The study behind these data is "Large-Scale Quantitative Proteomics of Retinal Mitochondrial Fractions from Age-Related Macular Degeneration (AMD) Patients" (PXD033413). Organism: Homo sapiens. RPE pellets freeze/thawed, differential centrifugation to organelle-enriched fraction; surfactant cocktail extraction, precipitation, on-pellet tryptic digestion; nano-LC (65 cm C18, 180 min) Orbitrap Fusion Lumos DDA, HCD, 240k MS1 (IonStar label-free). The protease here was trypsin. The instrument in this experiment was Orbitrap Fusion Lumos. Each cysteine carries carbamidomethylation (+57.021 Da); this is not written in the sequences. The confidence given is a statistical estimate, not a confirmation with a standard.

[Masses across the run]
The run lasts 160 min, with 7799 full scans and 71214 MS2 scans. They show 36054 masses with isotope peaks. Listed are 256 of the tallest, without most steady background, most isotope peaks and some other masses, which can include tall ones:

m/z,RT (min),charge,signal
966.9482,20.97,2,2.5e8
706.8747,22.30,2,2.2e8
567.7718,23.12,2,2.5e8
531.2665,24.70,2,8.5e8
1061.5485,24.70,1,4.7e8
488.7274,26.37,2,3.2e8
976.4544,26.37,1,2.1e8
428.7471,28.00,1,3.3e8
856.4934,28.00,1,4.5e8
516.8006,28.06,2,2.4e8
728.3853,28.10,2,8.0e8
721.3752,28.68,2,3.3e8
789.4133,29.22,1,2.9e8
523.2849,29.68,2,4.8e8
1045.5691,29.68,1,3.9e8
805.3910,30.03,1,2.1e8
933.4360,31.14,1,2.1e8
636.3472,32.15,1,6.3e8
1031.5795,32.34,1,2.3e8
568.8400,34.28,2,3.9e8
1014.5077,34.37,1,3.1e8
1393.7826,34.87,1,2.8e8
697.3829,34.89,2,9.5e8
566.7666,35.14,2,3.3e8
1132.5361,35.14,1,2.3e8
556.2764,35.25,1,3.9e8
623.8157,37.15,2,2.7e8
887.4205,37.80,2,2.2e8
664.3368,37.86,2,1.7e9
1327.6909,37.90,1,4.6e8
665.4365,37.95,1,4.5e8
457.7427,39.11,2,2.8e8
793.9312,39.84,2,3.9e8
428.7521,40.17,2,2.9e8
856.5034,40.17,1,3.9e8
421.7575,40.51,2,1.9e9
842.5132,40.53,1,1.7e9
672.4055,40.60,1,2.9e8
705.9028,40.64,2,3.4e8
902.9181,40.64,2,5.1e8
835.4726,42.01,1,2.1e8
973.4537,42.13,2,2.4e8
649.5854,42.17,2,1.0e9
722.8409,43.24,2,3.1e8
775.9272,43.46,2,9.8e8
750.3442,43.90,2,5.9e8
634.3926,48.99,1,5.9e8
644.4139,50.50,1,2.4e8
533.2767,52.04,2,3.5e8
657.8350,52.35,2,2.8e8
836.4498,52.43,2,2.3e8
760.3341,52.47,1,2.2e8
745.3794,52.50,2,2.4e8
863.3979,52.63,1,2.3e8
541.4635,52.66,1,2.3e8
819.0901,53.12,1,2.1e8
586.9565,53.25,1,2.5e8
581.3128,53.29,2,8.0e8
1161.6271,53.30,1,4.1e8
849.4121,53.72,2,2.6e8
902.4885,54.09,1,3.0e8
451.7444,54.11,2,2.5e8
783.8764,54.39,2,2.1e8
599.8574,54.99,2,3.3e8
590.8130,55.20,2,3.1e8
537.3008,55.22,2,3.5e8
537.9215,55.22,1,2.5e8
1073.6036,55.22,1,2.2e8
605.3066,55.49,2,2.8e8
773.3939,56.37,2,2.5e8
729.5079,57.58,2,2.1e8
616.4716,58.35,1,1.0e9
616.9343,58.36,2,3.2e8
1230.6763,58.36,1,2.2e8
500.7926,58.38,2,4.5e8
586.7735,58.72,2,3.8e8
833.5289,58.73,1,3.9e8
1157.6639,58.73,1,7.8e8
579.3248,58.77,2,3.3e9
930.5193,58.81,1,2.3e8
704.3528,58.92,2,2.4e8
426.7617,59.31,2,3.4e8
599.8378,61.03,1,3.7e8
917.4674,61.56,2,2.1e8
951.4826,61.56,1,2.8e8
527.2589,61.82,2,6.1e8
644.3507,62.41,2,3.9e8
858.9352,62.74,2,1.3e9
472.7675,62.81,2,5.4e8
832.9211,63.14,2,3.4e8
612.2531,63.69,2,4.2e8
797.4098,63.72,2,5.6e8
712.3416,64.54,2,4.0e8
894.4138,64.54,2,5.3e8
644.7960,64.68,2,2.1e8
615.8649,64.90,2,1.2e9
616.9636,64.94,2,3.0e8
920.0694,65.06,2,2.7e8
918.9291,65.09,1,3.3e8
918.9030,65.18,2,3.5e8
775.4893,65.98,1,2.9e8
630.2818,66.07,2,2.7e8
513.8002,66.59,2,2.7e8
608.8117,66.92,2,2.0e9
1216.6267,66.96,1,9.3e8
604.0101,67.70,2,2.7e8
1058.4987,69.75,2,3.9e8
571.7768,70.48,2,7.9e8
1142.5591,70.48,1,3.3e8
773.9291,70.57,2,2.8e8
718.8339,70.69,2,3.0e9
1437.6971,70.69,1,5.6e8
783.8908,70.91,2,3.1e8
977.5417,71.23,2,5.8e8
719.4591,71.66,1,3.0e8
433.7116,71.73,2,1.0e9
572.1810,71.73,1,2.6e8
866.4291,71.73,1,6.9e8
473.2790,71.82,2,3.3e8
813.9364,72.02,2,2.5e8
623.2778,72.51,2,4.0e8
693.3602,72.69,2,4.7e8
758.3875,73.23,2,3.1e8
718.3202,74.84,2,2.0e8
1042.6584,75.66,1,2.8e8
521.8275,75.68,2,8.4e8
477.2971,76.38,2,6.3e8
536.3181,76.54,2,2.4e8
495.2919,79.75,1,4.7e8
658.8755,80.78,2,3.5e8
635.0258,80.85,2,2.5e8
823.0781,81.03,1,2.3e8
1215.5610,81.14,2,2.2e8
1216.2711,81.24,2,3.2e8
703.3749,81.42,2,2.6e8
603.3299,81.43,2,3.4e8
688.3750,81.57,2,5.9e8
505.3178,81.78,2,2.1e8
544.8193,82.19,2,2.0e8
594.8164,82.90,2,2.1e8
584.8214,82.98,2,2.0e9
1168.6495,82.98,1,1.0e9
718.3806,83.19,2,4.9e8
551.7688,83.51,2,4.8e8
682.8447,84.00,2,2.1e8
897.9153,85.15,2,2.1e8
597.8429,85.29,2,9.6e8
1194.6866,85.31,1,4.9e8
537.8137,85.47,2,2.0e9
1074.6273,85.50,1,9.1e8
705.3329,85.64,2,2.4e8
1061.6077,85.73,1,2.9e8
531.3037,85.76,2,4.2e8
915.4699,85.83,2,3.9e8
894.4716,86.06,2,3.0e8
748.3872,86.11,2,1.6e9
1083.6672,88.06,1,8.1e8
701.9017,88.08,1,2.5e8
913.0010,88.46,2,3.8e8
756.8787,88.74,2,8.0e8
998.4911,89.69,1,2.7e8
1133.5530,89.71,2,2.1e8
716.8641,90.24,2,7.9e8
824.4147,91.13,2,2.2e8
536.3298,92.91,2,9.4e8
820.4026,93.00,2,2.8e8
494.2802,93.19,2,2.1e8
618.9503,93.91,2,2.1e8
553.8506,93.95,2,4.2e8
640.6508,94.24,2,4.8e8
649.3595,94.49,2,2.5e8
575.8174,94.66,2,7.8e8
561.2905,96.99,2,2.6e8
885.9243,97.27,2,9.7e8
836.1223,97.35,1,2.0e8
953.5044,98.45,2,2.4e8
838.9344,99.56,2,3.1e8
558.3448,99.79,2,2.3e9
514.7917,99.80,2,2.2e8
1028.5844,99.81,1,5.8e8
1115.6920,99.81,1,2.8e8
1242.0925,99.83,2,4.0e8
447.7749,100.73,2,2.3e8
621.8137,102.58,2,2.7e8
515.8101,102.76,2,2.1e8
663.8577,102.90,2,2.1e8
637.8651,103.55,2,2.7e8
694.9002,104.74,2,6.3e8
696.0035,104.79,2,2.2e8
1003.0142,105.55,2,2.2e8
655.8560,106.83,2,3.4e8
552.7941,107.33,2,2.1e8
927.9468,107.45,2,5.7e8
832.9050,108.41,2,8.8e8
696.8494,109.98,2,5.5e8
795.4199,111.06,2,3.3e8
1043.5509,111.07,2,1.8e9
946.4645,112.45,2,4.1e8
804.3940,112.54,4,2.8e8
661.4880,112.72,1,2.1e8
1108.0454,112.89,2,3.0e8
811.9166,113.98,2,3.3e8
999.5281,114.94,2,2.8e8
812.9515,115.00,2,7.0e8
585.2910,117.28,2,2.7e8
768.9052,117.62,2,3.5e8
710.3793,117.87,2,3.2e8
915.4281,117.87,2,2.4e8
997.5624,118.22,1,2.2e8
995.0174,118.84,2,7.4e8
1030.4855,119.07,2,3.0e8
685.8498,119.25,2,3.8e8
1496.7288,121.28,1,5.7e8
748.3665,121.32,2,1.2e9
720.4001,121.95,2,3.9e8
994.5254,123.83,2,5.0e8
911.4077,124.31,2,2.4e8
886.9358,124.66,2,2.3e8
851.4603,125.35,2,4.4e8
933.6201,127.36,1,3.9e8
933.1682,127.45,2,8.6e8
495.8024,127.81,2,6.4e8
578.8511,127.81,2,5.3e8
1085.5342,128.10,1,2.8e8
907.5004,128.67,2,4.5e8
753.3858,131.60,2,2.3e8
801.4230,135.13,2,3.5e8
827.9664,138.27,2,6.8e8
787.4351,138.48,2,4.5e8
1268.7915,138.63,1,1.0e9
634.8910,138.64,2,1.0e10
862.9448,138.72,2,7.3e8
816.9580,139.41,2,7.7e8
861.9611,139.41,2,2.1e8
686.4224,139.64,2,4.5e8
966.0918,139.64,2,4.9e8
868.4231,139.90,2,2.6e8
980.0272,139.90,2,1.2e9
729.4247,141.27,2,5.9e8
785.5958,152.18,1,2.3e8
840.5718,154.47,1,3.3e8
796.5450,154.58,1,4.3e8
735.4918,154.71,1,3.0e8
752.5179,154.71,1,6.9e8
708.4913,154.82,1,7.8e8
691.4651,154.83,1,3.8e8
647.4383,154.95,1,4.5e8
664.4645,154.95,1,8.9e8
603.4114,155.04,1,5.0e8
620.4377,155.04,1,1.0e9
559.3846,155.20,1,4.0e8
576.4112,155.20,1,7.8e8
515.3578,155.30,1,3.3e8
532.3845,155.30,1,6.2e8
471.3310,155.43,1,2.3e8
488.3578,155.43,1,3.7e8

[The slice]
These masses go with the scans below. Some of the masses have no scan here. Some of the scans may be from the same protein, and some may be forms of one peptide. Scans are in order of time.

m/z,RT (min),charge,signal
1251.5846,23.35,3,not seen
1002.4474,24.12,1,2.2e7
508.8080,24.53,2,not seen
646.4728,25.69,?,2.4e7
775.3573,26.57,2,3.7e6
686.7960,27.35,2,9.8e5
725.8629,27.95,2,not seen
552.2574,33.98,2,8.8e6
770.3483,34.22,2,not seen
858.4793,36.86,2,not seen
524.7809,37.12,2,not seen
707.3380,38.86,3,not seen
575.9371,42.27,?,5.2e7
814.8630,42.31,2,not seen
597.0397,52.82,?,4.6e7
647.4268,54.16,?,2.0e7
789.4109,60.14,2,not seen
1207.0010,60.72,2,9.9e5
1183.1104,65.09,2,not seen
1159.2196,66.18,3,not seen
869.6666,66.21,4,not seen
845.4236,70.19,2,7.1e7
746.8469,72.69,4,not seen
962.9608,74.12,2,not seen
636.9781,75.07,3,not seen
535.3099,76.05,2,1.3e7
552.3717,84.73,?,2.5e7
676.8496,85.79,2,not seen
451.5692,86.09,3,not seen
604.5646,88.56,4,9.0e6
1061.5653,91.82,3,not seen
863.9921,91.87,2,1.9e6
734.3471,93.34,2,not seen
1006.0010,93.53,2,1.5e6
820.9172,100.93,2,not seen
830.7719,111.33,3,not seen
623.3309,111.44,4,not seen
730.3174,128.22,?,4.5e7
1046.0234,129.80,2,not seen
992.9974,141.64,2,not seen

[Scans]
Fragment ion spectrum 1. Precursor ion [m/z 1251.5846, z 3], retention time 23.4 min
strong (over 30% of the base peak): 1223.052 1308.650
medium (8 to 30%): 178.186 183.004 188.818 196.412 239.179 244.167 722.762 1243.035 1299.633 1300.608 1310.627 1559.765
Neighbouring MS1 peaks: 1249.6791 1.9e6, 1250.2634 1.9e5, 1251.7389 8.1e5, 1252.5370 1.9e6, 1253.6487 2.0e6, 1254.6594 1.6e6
Best match: no peptide assigned

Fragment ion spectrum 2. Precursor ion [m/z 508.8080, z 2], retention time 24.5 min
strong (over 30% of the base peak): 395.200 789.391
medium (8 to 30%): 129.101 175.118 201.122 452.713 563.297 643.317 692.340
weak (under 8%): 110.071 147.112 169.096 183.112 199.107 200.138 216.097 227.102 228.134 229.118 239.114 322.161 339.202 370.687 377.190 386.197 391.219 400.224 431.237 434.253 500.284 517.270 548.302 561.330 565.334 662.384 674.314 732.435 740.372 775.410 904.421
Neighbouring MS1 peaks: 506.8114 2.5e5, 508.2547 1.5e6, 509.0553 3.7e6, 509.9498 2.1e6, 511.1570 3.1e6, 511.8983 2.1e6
Best match: PAVALPHRR [75%]
Fragment annotation: {"y1": 175.118, "y4": 565.334, "b2": 169.096, "b4": 339.202, "y4-17": 548.302, "y6-17": 732.435, "imm. H": 110.071}

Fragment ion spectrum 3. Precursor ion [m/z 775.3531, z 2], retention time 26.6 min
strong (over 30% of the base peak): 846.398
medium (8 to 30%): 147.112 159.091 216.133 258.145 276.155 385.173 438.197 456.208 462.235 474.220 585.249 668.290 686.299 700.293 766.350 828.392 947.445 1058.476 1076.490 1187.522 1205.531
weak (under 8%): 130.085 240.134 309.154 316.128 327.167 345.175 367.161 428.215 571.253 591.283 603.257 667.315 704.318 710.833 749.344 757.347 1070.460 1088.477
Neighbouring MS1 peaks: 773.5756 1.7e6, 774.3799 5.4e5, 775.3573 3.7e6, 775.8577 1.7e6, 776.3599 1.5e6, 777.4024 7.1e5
Best match: ESKEETPGTEWEK [99%]
Fragment annotation: {"y1": 147.112, "y2": 276.155, "y3": 462.235, "y4": 591.283, "y6": 749.344, "y7": 846.398, "y8": 947.445, "y9": 1076.490, "y10": 1205.531, "y11^2": 667.315, "y12^2": 710.833, "b3": 345.175, "b4": 474.220, "b5": 603.257, "b6": 704.318, "b10": 1088.477, "y1-17": 130.085, "y2-18": 258.145, "y7-18": 828.392, "y9-18": 1058.476, "y10-18": 1187.522, "b3-18": 327.167, "b4-18": 456.208, "b5-18": 585.249, "b6-18": 686.299, "b10-18": 1070.460, "prec-18^2": 766.350, "int SK": 216.133, "int EW": 316.128, "int ETPG": 385.173, "int PGTEW": 571.253, "int PGTEWE": 700.293, "imm. W": 159.091}

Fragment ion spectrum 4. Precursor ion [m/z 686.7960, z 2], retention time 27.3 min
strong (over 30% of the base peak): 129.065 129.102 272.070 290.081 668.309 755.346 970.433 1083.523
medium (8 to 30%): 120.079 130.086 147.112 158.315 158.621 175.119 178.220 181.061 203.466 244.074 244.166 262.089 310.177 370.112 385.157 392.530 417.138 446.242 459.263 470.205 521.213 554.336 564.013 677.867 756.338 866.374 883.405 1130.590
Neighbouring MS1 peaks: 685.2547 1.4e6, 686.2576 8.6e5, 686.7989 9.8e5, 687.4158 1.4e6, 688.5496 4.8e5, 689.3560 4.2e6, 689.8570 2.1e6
Best match: ECISQSPTCYK [99%]
Fragment annotation: {"y1": 147.112, "y2": 310.177, "y3": 470.205, "y5": 668.309, "y6": 755.346, "y7": 883.405, "y8": 970.433, "y9": 1083.523, "b2": 290.081, "y1-18": 129.102, "y1-17": 130.086, "y7-17": 866.374, "b2-18": 272.070, "b3-18": 385.157, "a2": 262.089}

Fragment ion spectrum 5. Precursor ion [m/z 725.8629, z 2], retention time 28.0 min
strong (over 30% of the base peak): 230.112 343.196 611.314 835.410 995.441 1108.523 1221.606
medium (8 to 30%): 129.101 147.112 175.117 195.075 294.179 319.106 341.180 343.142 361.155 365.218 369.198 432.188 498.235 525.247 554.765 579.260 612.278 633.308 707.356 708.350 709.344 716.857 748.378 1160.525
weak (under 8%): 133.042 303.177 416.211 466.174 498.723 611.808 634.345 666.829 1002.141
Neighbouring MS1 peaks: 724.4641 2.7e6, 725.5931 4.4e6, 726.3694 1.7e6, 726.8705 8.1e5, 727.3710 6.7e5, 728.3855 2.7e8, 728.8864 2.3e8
Best match: TQILCSHLEGHR [99%]
Fragment annotation: {"y1": 175.117, "y3": 369.198, "y4": 498.235, "y6": 748.378, "y7": 835.410, "y8": 995.441, "y9": 1108.523, "y9^2": 554.765, "y10": 1221.606, "b2": 230.112, "b3": 343.196, "prec-18^2": 716.857, "imm. C(cam)": 133.042}

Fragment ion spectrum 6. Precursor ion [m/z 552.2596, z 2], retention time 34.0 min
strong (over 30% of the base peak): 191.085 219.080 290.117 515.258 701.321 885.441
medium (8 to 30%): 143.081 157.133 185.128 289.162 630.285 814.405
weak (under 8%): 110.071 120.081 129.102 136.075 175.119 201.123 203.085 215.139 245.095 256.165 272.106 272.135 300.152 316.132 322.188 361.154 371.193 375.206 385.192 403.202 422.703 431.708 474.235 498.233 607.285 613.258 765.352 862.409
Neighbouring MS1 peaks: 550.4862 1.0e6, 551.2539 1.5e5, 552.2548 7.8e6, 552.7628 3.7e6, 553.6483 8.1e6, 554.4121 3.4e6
Best match: SMALADPENR [99%]
Fragment annotation: {"y1": 175.119, "y2": 289.162, "y4": 515.258, "y5": 630.285, "y6": 701.321, "y7": 814.405, "y8": 885.441, "b2": 219.080, "b3": 290.117, "b4": 403.202, "b5": 474.235, "y2-17": 272.135, "y4-17": 498.233, "y5-17": 613.258, "b3-18": 272.106, "b4-18": 385.192, "a2": 191.085, "a4": 375.206, "int AL-28": 157.133, "int AL": 185.128, "int MA": 203.085, "int ALA": 256.165, "int ALAD": 371.193}

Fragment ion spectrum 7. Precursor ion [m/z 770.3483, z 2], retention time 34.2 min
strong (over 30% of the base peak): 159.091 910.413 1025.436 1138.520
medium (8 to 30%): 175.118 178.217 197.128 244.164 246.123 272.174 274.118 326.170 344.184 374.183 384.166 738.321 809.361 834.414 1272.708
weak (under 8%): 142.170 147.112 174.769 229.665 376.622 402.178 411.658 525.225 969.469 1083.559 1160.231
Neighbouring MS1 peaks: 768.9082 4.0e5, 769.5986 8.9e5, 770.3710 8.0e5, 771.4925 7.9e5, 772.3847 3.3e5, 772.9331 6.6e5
Best match: GASWIDTAD(-18.01)GSANHR [25%] or GASWIDTADGS(-18.01)ANHR [10%]
Fragment annotation, taking the likeliest candidate: {"y1": 175.118, "y7": 738.321, "y8": 809.361, "y9": 910.413, "y10": 1025.436, "y11": 1138.520, "b4": 402.178, "b4-18": 384.166, "a4": 374.183, "int SW-28": 246.123, "int SW": 274.118, "imm. W": 159.091}

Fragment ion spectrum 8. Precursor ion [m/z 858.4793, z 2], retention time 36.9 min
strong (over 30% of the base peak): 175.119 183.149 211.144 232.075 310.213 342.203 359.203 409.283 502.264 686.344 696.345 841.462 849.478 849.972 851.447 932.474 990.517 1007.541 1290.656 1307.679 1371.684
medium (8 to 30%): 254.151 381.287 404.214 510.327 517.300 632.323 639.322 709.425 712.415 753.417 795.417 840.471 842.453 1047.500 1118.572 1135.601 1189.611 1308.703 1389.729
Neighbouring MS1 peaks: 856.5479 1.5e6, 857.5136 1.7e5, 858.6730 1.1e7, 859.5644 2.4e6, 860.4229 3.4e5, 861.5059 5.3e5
Best match: PLVVTAQPGSGPPRPSR [99%]
Fragment annotation: {"y1": 175.119, "y3": 359.203, "y11": 1135.601, "y13": 1307.679, "y15^2": 753.417, "b2": 211.144, "b3": 310.213, "b4": 409.283, "b5": 510.327, "b7": 709.425, "b11": 1007.541, "y11-17": 1118.572, "y12-17": 1189.611, "y13-17": 1290.656, "y14-17": 1389.729, "b11-17": 990.517, "a2": 183.149, "a4": 381.287, "prec-18^2": 849.478, "prec-17^2": 849.972}

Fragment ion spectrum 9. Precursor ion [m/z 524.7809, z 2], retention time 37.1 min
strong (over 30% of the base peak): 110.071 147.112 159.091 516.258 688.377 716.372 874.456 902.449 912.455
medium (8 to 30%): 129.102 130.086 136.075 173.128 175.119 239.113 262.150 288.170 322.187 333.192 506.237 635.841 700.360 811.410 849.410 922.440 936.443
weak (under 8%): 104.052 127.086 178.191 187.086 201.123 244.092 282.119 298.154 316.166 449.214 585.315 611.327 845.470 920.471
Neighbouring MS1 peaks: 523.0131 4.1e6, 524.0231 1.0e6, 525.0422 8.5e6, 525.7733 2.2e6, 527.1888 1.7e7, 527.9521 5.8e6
Best match: RYEGPLWK [98%]
Fragment annotation: {"y1": 147.112, "y2": 333.192, "b3": 449.214, "b4": 506.237, "b6": 716.372, "b7": 902.449, "y1-18": 129.102, "y1-17": 130.086, "y2-17": 316.166, "a6": 688.377, "a7": 874.456, "imm. Y": 136.075, "imm. W": 159.091}

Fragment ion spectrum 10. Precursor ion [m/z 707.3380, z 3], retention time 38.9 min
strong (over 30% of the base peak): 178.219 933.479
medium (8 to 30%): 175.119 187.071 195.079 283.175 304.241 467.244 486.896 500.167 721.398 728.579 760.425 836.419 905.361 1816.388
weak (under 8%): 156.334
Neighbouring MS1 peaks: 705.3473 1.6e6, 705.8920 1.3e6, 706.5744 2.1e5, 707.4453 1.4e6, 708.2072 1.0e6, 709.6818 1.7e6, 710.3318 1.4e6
Best match: (-17.03)-QDGESYKNPGKPDGVNYIR [90%]
Fragment annotation: {"y1": 175.119, "y6": 721.398, "y7": 836.419, "y8": 933.479, "y8^2": 467.244, "b5": 500.167, "b8": 905.361, "int GE": 187.071, "int PGK": 283.175}

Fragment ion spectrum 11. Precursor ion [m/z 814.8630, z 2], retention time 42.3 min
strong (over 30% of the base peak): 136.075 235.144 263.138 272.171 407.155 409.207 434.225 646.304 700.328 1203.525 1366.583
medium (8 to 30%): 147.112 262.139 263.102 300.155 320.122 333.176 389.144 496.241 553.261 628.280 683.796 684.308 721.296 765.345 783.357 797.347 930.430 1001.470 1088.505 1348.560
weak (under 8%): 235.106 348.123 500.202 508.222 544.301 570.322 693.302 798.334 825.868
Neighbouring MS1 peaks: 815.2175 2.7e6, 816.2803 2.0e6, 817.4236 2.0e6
Best match: YVYDSAFHPDTGEK [99%]
Fragment annotation: {"y1": 147.112, "y3": 333.176, "y4": 434.225, "y6": 646.304, "y7": 783.357, "y8": 930.430, "y9": 1001.470, "y10": 1088.505, "y11": 1203.525, "y12": 1366.583, "y12^2": 683.796, "b2": 263.138, "y7-18": 765.345, "y12-18": 1348.560, "a2": 235.144, "imm. Y": 136.075}

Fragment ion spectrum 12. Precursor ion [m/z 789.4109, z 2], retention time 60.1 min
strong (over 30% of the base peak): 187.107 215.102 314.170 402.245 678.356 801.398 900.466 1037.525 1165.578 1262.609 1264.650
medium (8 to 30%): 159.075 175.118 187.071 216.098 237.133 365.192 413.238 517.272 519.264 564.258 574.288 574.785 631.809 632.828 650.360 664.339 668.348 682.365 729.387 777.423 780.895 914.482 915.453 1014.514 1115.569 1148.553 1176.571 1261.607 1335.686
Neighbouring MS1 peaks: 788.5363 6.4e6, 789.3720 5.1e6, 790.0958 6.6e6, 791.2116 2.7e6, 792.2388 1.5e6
Best match: DVVVQHVHFDGLGR [99%]
Fragment annotation: {"y1": 175.118, "y4": 402.245, "y5": 517.272, "y6": 664.339, "y7": 801.398, "y8": 900.466, "y9": 1037.525, "y9^2": 519.264, "y10": 1165.578, "y11": 1264.650, "y11^2": 632.828, "y12^2": 682.365, "b2": 215.102, "b3": 314.170, "b4": 413.238, "b6": 678.356, "b7": 777.423, "b8": 914.482, "b10": 1176.571, "y10-17": 1148.553, "y10-18^2": 574.288, "y10-17^2": 574.785, "a2": 187.107, "a6": 650.360, "prec-17^2": 780.895, "int HV": 237.133, "int VQH": 365.192}

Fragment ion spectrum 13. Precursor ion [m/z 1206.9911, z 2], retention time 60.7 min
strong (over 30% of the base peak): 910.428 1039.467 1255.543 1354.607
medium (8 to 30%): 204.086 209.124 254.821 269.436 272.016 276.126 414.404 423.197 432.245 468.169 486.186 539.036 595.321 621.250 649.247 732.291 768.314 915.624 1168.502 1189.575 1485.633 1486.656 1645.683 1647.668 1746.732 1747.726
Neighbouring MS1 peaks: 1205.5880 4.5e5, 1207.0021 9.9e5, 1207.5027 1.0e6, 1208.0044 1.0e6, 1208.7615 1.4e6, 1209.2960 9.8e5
Best match: EDTGTYTCMVSEEGGNSYGEVK [90%]
Fragment annotation: {"y4": 432.245, "y9": 910.428, "y10": 1039.467, "y11": 1168.502, "y12": 1255.543, "y13": 1354.607, "y15": 1645.683, "y16": 1746.732, "b5-18": 486.186, "b6-18": 649.247, "y16 13C": 1747.726}

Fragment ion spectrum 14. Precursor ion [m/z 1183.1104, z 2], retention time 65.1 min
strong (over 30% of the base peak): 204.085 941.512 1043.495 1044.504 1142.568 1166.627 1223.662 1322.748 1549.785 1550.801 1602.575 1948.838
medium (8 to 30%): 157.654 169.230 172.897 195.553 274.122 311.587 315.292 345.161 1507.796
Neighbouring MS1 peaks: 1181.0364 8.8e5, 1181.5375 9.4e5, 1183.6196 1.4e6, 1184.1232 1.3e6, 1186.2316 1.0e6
Best match: AMAAAAQDKGQVGPGAGPLELEGVK [90%]
Fragment annotation: {"y9": 941.512, "y12": 1166.627, "y13": 1223.662, "y14": 1322.748, "y16": 1507.796, "b3": 274.122, "b4": 345.161, "b11": 1043.495, "b12": 1142.568, "b11 13C": 1044.504}

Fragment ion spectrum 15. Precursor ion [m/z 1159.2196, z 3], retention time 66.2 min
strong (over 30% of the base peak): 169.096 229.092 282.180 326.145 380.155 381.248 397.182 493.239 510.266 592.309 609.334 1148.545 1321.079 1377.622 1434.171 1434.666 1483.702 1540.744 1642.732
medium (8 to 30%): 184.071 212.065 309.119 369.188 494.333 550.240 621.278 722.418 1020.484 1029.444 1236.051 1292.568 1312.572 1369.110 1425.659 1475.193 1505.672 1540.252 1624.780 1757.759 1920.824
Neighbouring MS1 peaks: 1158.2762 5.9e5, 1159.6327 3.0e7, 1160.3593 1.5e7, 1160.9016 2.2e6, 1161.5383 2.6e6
Best match: NNPAIVIIGNNGQIHYDHQNDGASQALASCQR [99%]
Fragment annotation: {"y4": 550.240, "y5": 621.278, "y9": 1020.484, "y11": 1148.545, "y13": 1377.622, "y14": 1505.672, "y15": 1642.732, "y16": 1757.759, "y17": 1920.824, "y18^2": 1029.444, "y23^2": 1292.568, "y24^2": 1321.079, "y26^2": 1434.171, "y27^2": 1483.702, "y28^2": 1540.252, "b2": 229.092, "b3": 326.145, "b4": 397.182, "b5": 510.266, "b6": 609.334, "b7": 722.418, "y24-17^2": 1312.572, "y25-17^2": 1369.110, "y26-17^2": 1425.659, "y27-17^2": 1475.193, "b2-17": 212.065, "b3-17": 309.119, "b4-17": 380.155, "b5-17": 493.239, "b6-17": 592.309, "a4": 369.188, "int PA": 169.096, "int PAI": 282.180, "int PAIV": 381.248, "int PAIVI": 494.333, "y26^2 13C": 1434.666, "y28^2 13C": 1540.744}

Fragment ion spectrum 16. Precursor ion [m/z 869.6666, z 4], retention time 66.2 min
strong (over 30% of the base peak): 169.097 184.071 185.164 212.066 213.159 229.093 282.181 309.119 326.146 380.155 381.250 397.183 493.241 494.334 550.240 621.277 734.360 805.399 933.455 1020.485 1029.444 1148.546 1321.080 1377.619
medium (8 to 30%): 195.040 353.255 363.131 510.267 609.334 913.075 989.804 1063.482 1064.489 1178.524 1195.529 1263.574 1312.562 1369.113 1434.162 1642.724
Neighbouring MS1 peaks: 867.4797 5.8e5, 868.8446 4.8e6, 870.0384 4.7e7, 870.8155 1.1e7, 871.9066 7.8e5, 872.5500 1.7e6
Same neutral mass as scan 15, in a different charge state and at about the same time. Recurring here: that scan's y5, y9, y11, y13, y15, y18^2, y24^2 and y26^2.
Best match: NNPAIVIIGNNGQIHYDHQNDGASQALASCQR [99%]
Fragment annotation: {"y4": 550.240, "y5": 621.277, "y6": 734.360, "y7": 805.399, "y8": 933.455, "y9": 1020.485, "y11": 1148.546, "y12": 1263.574, "y13": 1377.619, "y15": 1642.724, "y18^2": 1029.444, "y21^2": 1178.524, "y24^2": 1321.080, "y26^2": 1434.162, "b2": 229.093, "b3": 326.146, "b4": 397.183, "b5": 510.267, "b6": 609.334, "y24-17^2": 1312.562, "y25-17^2": 1369.113, "b2-17": 212.066, "b3-17": 309.119, "b4-17": 380.155, "b5-17": 493.241, "int PA": 169.097, "int IV-28": 185.164, "int IV": 213.159, "int PAI": 282.181, "int PAIV": 381.250, "int PAIVI": 494.334}

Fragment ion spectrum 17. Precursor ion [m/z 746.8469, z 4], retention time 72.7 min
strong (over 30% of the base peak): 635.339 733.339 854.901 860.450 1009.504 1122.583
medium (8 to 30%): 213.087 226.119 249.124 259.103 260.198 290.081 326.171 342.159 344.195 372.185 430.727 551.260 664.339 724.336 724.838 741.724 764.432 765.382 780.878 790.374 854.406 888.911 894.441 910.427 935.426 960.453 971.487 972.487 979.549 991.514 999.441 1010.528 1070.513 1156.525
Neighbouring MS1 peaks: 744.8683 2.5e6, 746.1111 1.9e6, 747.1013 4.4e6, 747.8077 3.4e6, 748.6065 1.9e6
Best match: GFHTEEDIGGLHATIECEQPQPDLYK [90%]
Fragment annotation: {"y5": 635.339, "y7": 860.450, "y7^2": 430.727, "y16^2": 971.487, "b3": 342.159, "b11": 1156.525, "b14^2": 733.339, "b16^2": 854.406, "b14-18^2": 724.336, "b15-18^2": 780.878, "int PDL": 326.171, "b14-18^2 13C": 724.838, "b16^2 13C": 854.901}
Looks chimeric with: SGNIINMSSVASSVK (2+, m/z 747.38): b3 259.103, b4 372.185, y10 1009.504, y11 1122.583

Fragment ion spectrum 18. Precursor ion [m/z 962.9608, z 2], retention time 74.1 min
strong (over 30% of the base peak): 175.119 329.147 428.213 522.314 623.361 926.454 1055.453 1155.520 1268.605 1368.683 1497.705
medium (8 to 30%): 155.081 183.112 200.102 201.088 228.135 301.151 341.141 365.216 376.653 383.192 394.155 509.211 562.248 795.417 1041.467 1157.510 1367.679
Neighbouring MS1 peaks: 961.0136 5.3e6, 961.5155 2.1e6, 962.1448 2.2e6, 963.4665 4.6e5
Best match: AGAEVNVLNDM(+15.99)GDTPLHR [90%]
Fragment annotation: {"y1": 175.119, "y4": 522.314, "y5": 623.361, "y7": 795.417, "y13": 1497.705, "b3": 200.102, "b4": 329.147, "b5": 428.213, "a4": 301.151}

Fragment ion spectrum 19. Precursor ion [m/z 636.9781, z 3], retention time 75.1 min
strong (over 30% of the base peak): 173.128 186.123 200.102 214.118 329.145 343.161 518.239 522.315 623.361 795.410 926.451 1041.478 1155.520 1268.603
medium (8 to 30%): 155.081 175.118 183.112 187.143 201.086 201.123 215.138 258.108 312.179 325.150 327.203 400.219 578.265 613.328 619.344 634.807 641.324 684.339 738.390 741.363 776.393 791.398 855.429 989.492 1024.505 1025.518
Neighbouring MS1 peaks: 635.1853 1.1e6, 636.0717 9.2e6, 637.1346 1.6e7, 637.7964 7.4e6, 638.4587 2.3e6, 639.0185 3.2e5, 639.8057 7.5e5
Against scan 18, the neutral mass is about 15.99 Da lighter. The peaks in common include that scan's b3, b4, y1, y4, y5 and y7.
Best match: AGAEVNVLNDMGDTPLHR [99%]
Fragment annotation: {"y1": 175.118, "y2": 312.179, "y4": 522.315, "y5": 623.361, "y6": 738.390, "y7": 795.410, "y8": 926.451, "y9": 1041.478, "y10": 1155.520, "y10^2": 578.265, "y11": 1268.603, "y11^2": 634.807, "y12^2": 684.339, "y13^2": 741.363, "b3": 200.102, "b4": 329.145, "b7": 641.324, "a7": 613.328, "int VN-28": 186.123, "int AE": 201.086, "int VN": 214.118, "int GAE": 258.108, "int EVN-18": 325.150, "int NVL": 327.203, "int EVN": 343.161}

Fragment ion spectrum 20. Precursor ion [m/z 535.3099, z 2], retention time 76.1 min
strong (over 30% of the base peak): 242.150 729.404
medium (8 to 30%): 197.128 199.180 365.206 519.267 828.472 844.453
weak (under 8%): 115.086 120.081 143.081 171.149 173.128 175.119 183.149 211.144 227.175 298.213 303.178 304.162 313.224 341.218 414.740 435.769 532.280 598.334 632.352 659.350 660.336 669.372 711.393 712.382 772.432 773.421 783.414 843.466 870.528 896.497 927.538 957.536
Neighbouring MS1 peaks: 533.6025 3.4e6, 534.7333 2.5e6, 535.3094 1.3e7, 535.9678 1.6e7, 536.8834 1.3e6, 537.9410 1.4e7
Best match: AAVVPLGTWR [99%]
Fragment annotation: {"y1": 175.119, "y4": 519.267, "y5": 632.352, "y6": 729.404, "y6^2": 365.206, "y7": 828.472, "y7^2": 414.740, "y8": 927.538, "b2": 143.081, "b3": 242.150, "b4": 341.218, "y6-18": 711.393, "y6-17": 712.382, "a2": 115.086, "a4": 313.224, "int PL-28": 183.149, "int VP": 197.128, "int PL": 211.144}
Looks chimeric with: LLALQLDQR (2+, m/z 535.32): b2 227.175, b3 298.213, y2 303.178, y5 659.350, y6 772.432, y7 843.466

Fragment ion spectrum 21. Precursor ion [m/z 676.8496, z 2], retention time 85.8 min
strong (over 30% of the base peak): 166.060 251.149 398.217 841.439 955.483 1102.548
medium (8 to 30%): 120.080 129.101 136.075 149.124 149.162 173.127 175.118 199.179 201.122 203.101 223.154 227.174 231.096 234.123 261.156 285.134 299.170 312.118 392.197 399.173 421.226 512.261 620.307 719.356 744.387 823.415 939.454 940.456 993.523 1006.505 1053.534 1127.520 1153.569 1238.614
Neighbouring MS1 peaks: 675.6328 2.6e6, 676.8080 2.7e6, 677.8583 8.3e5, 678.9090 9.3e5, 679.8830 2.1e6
Best match: IHFNPPLPMMR [99%]
Fragment annotation: {"y1": 175.118, "y6": 744.387, "y7": 841.439, "y7^2": 421.226, "y8": 955.483, "y9": 1102.548, "y10^2": 620.307, "b2": 251.149, "b3": 398.217, "b4": 512.261, "a2": 223.154, "int HF": 285.134, "imm. F": 120.080}

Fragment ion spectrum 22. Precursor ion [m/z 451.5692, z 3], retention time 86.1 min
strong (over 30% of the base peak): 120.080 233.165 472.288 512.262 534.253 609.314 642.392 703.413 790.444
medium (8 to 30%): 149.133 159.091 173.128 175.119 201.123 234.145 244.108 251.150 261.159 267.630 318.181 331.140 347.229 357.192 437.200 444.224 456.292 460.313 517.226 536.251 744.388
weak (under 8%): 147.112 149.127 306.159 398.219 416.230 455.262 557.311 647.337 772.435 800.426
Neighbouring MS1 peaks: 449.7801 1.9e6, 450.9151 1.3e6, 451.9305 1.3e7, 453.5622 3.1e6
Same neutral mass as scan 21, in a different charge state and at about the same time. Shared peaks include scan 21's b2, b3, b4, y1 and y6.
Best match: IHFNPPLPMMR [99%]
Fragment annotation: {"y1": 175.119, "y2": 306.159, "y3": 437.200, "y4": 534.253, "y4^2": 267.630, "y5": 647.337, "y6": 744.388, "b2": 251.150, "b3": 398.219, "b4": 512.262, "b5": 609.314, "y4-17": 517.226, "imm. F": 120.080}

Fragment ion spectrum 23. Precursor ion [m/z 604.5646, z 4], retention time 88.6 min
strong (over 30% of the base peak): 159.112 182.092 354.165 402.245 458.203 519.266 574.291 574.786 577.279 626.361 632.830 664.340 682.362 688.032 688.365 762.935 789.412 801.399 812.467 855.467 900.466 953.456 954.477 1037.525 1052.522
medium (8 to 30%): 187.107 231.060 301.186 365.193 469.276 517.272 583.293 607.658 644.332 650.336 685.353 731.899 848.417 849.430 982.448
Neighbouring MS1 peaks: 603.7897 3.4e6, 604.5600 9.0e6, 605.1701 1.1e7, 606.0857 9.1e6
Compared with scan 12, the neutral mass is about 837.42 Da heavier. Recurring here: that scan's y5, y6, y7, y8, y9, y9^2, y11^2 and y12^2. Shifted by that mass: scan 12's b2 to 1052.522 (b9 here).
Best match: (-17.03)-QEILENKDVVVQHVHFDGLGR [99%]
Fragment annotation: {"y4": 402.245, "y5": 517.272, "y6": 664.340, "y7": 801.399, "y8": 900.466, "y9": 1037.525, "y9^2": 519.266, "y10^2": 583.293, "y11^2": 632.830, "y12^2": 682.362, "y13^2": 731.899, "y14^2": 789.412, "y17^3": 650.336, "y18^3": 688.032, "b3": 354.165, "b8": 953.456, "b9": 1052.522, "y10-18^2": 574.291, "y10-17^2": 574.786, "int VQH": 365.193, "y18^3 13C": 688.365}

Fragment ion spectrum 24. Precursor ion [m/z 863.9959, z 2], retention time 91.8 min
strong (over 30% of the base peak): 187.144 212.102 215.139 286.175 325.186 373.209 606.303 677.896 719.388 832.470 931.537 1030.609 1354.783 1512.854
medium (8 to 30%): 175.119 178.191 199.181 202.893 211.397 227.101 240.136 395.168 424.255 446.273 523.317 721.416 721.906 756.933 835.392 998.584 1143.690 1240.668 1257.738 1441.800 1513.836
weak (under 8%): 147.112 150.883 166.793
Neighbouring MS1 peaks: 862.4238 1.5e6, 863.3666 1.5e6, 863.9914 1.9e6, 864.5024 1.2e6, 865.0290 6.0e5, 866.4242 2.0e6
Best match: TLASPNIVVILCGNKK [99%]
Fragment annotation: {"y1": 147.112, "y4": 446.273, "y5": 606.303, "y6": 719.388, "y7": 832.470, "y8": 931.537, "y9": 1030.609, "y10": 1143.690, "y11": 1257.738, "y12": 1354.783, "y12^2": 677.896, "y13": 1441.800, "y13^2": 721.416, "y14": 1512.854, "y14^2": 756.933, "b2": 215.139, "b3": 286.175, "b4": 373.209, "a2": 187.144, "int PN": 212.102, "int PNI": 325.186, "int PNIV": 424.255}

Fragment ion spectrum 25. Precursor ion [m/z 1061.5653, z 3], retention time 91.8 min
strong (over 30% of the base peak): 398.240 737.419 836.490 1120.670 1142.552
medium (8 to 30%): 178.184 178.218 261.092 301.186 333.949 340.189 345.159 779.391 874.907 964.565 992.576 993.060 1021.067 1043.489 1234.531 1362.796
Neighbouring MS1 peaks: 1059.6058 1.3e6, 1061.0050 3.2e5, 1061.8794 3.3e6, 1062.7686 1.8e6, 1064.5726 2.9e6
Compared with scan 14, this peptide measures about 817.47 Da heavier. Recurring here: scan 14's b4, b11 and b12.
Best match: AMAAAAQDKGQVGPGAGPLELEGVKVPLEPGPK [90%]
Fragment annotation: {"y3": 301.186, "y4": 398.240, "y7": 737.419, "y8": 836.490, "y11": 1120.670, "y13": 1362.796, "y21^2": 1021.067, "b4": 345.159, "b11": 1043.489, "b12": 1142.552}

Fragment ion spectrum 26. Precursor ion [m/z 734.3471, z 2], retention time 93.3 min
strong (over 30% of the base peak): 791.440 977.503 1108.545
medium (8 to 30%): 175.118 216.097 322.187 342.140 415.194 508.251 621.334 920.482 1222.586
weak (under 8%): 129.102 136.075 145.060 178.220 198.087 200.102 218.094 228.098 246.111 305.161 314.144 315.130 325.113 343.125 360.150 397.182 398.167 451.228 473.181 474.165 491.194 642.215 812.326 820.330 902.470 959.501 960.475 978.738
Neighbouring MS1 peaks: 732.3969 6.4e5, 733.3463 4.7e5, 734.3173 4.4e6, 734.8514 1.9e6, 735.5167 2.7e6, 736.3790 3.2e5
Best match: SGTNMGEGLLGEFR [99%]
Fragment annotation: {"y1": 175.118, "y2": 322.187, "y3": 451.228, "y4": 508.251, "y5": 621.334, "y7": 791.440, "y8": 920.482, "y9": 977.503, "y10": 1108.545, "y11": 1222.586, "b2": 145.060, "b3": 246.111, "b4": 360.150, "b5": 491.194, "y2-17": 305.161, "y8-18": 902.470, "y9-18": 959.501, "y9-17": 960.475, "b3-18": 228.098, "b4-18": 342.140, "b4-17": 343.125, "b5-18": 473.181, "b5-17": 474.165, "int TN-18": 198.087, "int TN": 216.097}

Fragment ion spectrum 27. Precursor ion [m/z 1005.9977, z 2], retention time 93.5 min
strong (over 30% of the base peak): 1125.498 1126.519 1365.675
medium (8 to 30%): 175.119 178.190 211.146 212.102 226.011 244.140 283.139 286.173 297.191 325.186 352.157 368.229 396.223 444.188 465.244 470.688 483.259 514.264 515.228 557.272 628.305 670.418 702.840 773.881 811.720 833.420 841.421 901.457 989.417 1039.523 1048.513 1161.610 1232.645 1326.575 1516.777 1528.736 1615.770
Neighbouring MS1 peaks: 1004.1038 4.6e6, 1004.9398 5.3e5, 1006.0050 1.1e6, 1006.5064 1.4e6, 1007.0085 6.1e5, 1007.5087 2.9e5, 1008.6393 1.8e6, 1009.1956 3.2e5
Best match: APGGLSYPAASPTPHAAFLAD [90%]
Fragment annotation: {"y8": 841.421, "y10": 1039.523, "y14": 1365.675, "y15": 1528.736, "y16": 1615.770, "b4": 283.139, "b5": 396.223, "b6": 483.259, "b15^2": 702.840, "b17^2": 773.881, "b6-18": 465.244, "b7-18": 628.305, "a5": 368.229, "int PGG": 212.102, "int PGGL": 325.186}

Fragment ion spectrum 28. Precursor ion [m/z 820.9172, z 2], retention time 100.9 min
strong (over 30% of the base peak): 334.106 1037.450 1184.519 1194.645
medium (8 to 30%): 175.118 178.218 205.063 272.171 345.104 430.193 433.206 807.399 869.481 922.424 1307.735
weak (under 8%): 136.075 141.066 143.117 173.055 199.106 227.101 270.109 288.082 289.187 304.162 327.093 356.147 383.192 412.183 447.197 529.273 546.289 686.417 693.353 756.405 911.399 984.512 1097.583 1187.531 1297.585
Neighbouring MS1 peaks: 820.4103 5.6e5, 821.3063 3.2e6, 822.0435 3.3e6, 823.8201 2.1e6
Best match: M(+15.99)GELPLDINIQEPR [99%]
Fragment annotation: {"y1": 175.118, "y2": 272.171, "y4": 529.273, "y6": 756.405, "y7": 869.481, "y8": 984.512, "y9": 1097.583, "y10": 1194.645, "y11": 1307.735, "b2": 205.063, "b3": 334.106, "b4": 447.197, "b2-64": 141.066, "b3-64": 270.109, "b4-64": 383.192}
Looks chimeric with: GDDGIFDDNFIEER (2+, m/z 821.35): b2 173.055, b3 288.082, y2 304.162, b4 345.104, y3 433.206, y4 546.289, y5 693.353, y6 807.399, y7 922.424, y8 1037.450, y9 1184.519

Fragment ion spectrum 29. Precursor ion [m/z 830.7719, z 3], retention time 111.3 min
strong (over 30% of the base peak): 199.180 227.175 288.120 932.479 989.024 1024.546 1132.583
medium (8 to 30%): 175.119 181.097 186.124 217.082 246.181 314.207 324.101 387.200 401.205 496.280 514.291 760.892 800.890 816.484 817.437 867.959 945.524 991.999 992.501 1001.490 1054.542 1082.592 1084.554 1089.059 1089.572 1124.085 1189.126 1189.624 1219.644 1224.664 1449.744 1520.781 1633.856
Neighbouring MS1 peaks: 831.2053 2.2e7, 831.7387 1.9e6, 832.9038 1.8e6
Best match: ILSEALETLATEHHELEQSLVK [99%]
Fragment annotation: {"y2": 246.181, "y7": 816.484, "y8": 945.524, "y9": 1082.592, "y10": 1219.644, "y12": 1449.744, "y13": 1520.781, "y13^2": 760.892, "y14": 1633.856, "y14^2": 817.437, "y15^2": 867.959, "y16^2": 932.479, "y17^2": 989.024, "y18^2": 1024.546, "y19^2": 1089.059, "y20^2": 1132.583, "y21^2": 1189.126, "b2": 227.175, "b3": 314.207, "b5": 514.291, "b5-18": 496.280, "a2": 199.180, "int SE": 217.082, "int SEA": 288.120, "int LSEA": 401.205, "y21^2 13C": 1189.624}

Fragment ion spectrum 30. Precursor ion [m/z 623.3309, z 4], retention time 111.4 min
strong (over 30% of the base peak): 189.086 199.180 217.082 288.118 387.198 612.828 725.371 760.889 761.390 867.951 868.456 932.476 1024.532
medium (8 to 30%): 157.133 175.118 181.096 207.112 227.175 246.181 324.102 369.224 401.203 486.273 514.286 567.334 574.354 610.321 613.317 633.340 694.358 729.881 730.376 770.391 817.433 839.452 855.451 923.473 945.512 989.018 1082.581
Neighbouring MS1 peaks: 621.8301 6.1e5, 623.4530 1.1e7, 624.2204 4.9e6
Same neutral mass as scan 29, at another charge and at about the same time. Recurring here: that scan's y8, y9, y13^2, y14^2, y15^2, y16^2, y17^2 and y18^2.
Best match: ILSEALETLATEHHELEQSLVK [99%]
Fragment annotation: {"y2": 246.181, "y5": 574.354, "y8": 945.512, "y9": 1082.581, "y10^2": 610.321, "y12^2": 725.371, "y13^2": 760.889, "y14^2": 817.433, "y15^2": 867.951, "y16^2": 932.476, "y17^2": 989.018, "y18^2": 1024.532, "b2": 227.175, "b5": 514.286, "y16-18^2": 923.473, "b8-18": 839.452, "a2": 199.180, "int SE-28": 189.086, "int SE": 217.082, "int SEA": 288.118, "int LSEA": 401.203, "y13^2 13C": 761.390, "y15^2 13C": 868.456}

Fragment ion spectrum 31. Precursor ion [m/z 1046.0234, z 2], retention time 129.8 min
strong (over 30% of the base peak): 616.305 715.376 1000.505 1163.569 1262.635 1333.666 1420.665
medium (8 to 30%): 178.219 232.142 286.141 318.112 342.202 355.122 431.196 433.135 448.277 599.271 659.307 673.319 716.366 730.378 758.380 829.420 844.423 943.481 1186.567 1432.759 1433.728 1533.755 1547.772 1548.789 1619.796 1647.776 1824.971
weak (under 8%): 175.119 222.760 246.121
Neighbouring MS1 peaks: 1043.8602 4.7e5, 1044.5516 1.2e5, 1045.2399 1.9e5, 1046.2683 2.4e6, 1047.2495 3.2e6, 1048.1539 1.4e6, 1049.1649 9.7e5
Best match: LLDMADVAVYGVEVPGTEGR [99%]
Fragment annotation: {"y1": 175.119, "y2": 232.142, "y6": 616.305, "y7": 715.376, "y8": 844.423, "y9": 943.481, "y10": 1000.505, "y11": 1163.569, "y12": 1262.635, "y13": 1333.666, "y14": 1432.759, "y15": 1547.772, "b3": 342.202, "b6": 659.307, "b7": 758.380, "b8": 829.420, "y6-17": 599.271, "a7": 730.378, "int ADV": 286.141, "int DMA": 318.112, "int LDMA": 431.196}

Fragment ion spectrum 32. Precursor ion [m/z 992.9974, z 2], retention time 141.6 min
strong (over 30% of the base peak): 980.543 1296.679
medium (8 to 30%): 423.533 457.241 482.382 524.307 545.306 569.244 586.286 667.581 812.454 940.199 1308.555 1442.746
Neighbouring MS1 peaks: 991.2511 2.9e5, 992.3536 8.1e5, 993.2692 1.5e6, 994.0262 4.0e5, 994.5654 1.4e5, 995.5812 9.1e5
Best match: IGDQEFDSLPALLEFYK [90%]
Fragment annotation: {"y3": 457.241, "y4": 586.286, "y6": 812.454, "y8": 980.543, "y12": 1442.746, "int PALLE": 524.307}

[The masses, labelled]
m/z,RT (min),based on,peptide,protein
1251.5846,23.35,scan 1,not assigned,-
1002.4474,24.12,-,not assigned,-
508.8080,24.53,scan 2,PAVALPHRR (uncertain),"LMAN1, if the peptide is right"
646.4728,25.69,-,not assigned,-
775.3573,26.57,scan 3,ESKEETPGTEWEK,CLTB
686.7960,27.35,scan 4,ECISQSPTCYK,NBAS
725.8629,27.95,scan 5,TQILCSHLEGHR,WFS1
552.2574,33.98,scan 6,SMALADPENR,SNTB1
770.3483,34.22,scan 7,GASWIDTAD(-18.01)GSANHR (only a guess),"SUMF2, if the peptide is right"
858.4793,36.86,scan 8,PLVVTAQPGSGPPRPSR,SLC16A3
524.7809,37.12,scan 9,RYEGPLWK,OSBPL1A
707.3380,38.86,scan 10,(-17.03)-QDGESYKNPGKPDGVNYIR,JAM3
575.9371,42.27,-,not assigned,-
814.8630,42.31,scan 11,YVYDSAFHPDTGEK,SFXN3
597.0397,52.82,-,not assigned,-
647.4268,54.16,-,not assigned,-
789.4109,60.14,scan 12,DVVVQHVHFDGLGR,SAMM50
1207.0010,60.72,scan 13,EDTGTYTCMVSEEGGNSYGEVK,F11R
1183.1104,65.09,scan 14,AMAAAAQDKGQVGPGAGPLELEGVK,VASN
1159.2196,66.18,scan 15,NNPAIVIIGNNGQIHYDHQNDGASQALASCQR,LMAN1
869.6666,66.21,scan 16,NNPAIVIIGNNGQIHYDHQNDGASQALASCQR,LMAN1
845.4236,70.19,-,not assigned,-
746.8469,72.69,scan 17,GFHTEEDIGGLHATIECEQPQPDLYK,ATP11A
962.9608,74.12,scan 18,AGAEVNVLNDM(+15.99)GDTPLHR,OSBPL1A
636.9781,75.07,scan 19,AGAEVNVLNDMGDTPLHR,OSBPL1A
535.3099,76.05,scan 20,AAVVPLGTWR,EBP
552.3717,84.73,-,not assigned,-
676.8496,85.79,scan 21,IHFNPPLPMMR,MAOB
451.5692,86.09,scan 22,IHFNPPLPMMR,MAOB
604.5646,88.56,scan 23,(-17.03)-QEILENKDVVVQHVHFDGLGR,SAMM50
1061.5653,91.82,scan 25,AMAAAAQDKGQVGPGAGPLELEGVKVPLEPGPK,VASN
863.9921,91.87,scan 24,TLASPNIVVILCGNKK,RAB4B
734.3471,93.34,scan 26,SGTNMGEGLLGEFR,DGKE
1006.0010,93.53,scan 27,APGGLSYPAASPTPHAAFLAD,YIF1B
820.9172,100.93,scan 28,M(+15.99)GELPLDINIQEPR,SFXN3
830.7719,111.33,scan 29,ILSEALETLATEHHELEQSLVK,OSBPL1A
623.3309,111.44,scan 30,ILSEALETLATEHHELEQSLVK,OSBPL1A
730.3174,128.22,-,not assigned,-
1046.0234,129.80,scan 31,LLDMADVAVYGVEVPGTEGR,SLC27A4
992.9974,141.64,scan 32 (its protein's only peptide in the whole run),IGDQEFDSLPALLEFYK,CRK (rests on one peptide)

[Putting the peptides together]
- Scans 9, 18, 19, 29 and 30: 3 peptides of Oxysterol-binding protein-related protein 1 (OSBPL1A, Q9BXW6). These scans cover residues 70-87, 237-244 and 442-463 of its 950 residues.
- Scans 11 and 28: 2 peptides of Sideroflexin-3 (SFXN3, Q9BWM7). These scans cover residues 1-14 and 72-85 of its 321 residues.
- Scans 12 and 23: 2 peptides of Sorting and assembly machinery component 50 homolog (SAMM50, Q9Y512). These scans cover residues 37-57 of its 469 residues.
- Scans 14 and 25: 2 peptides of Vasorin (VASN, Q6EMK4). These scans cover residues 604-636 of its 673 residues.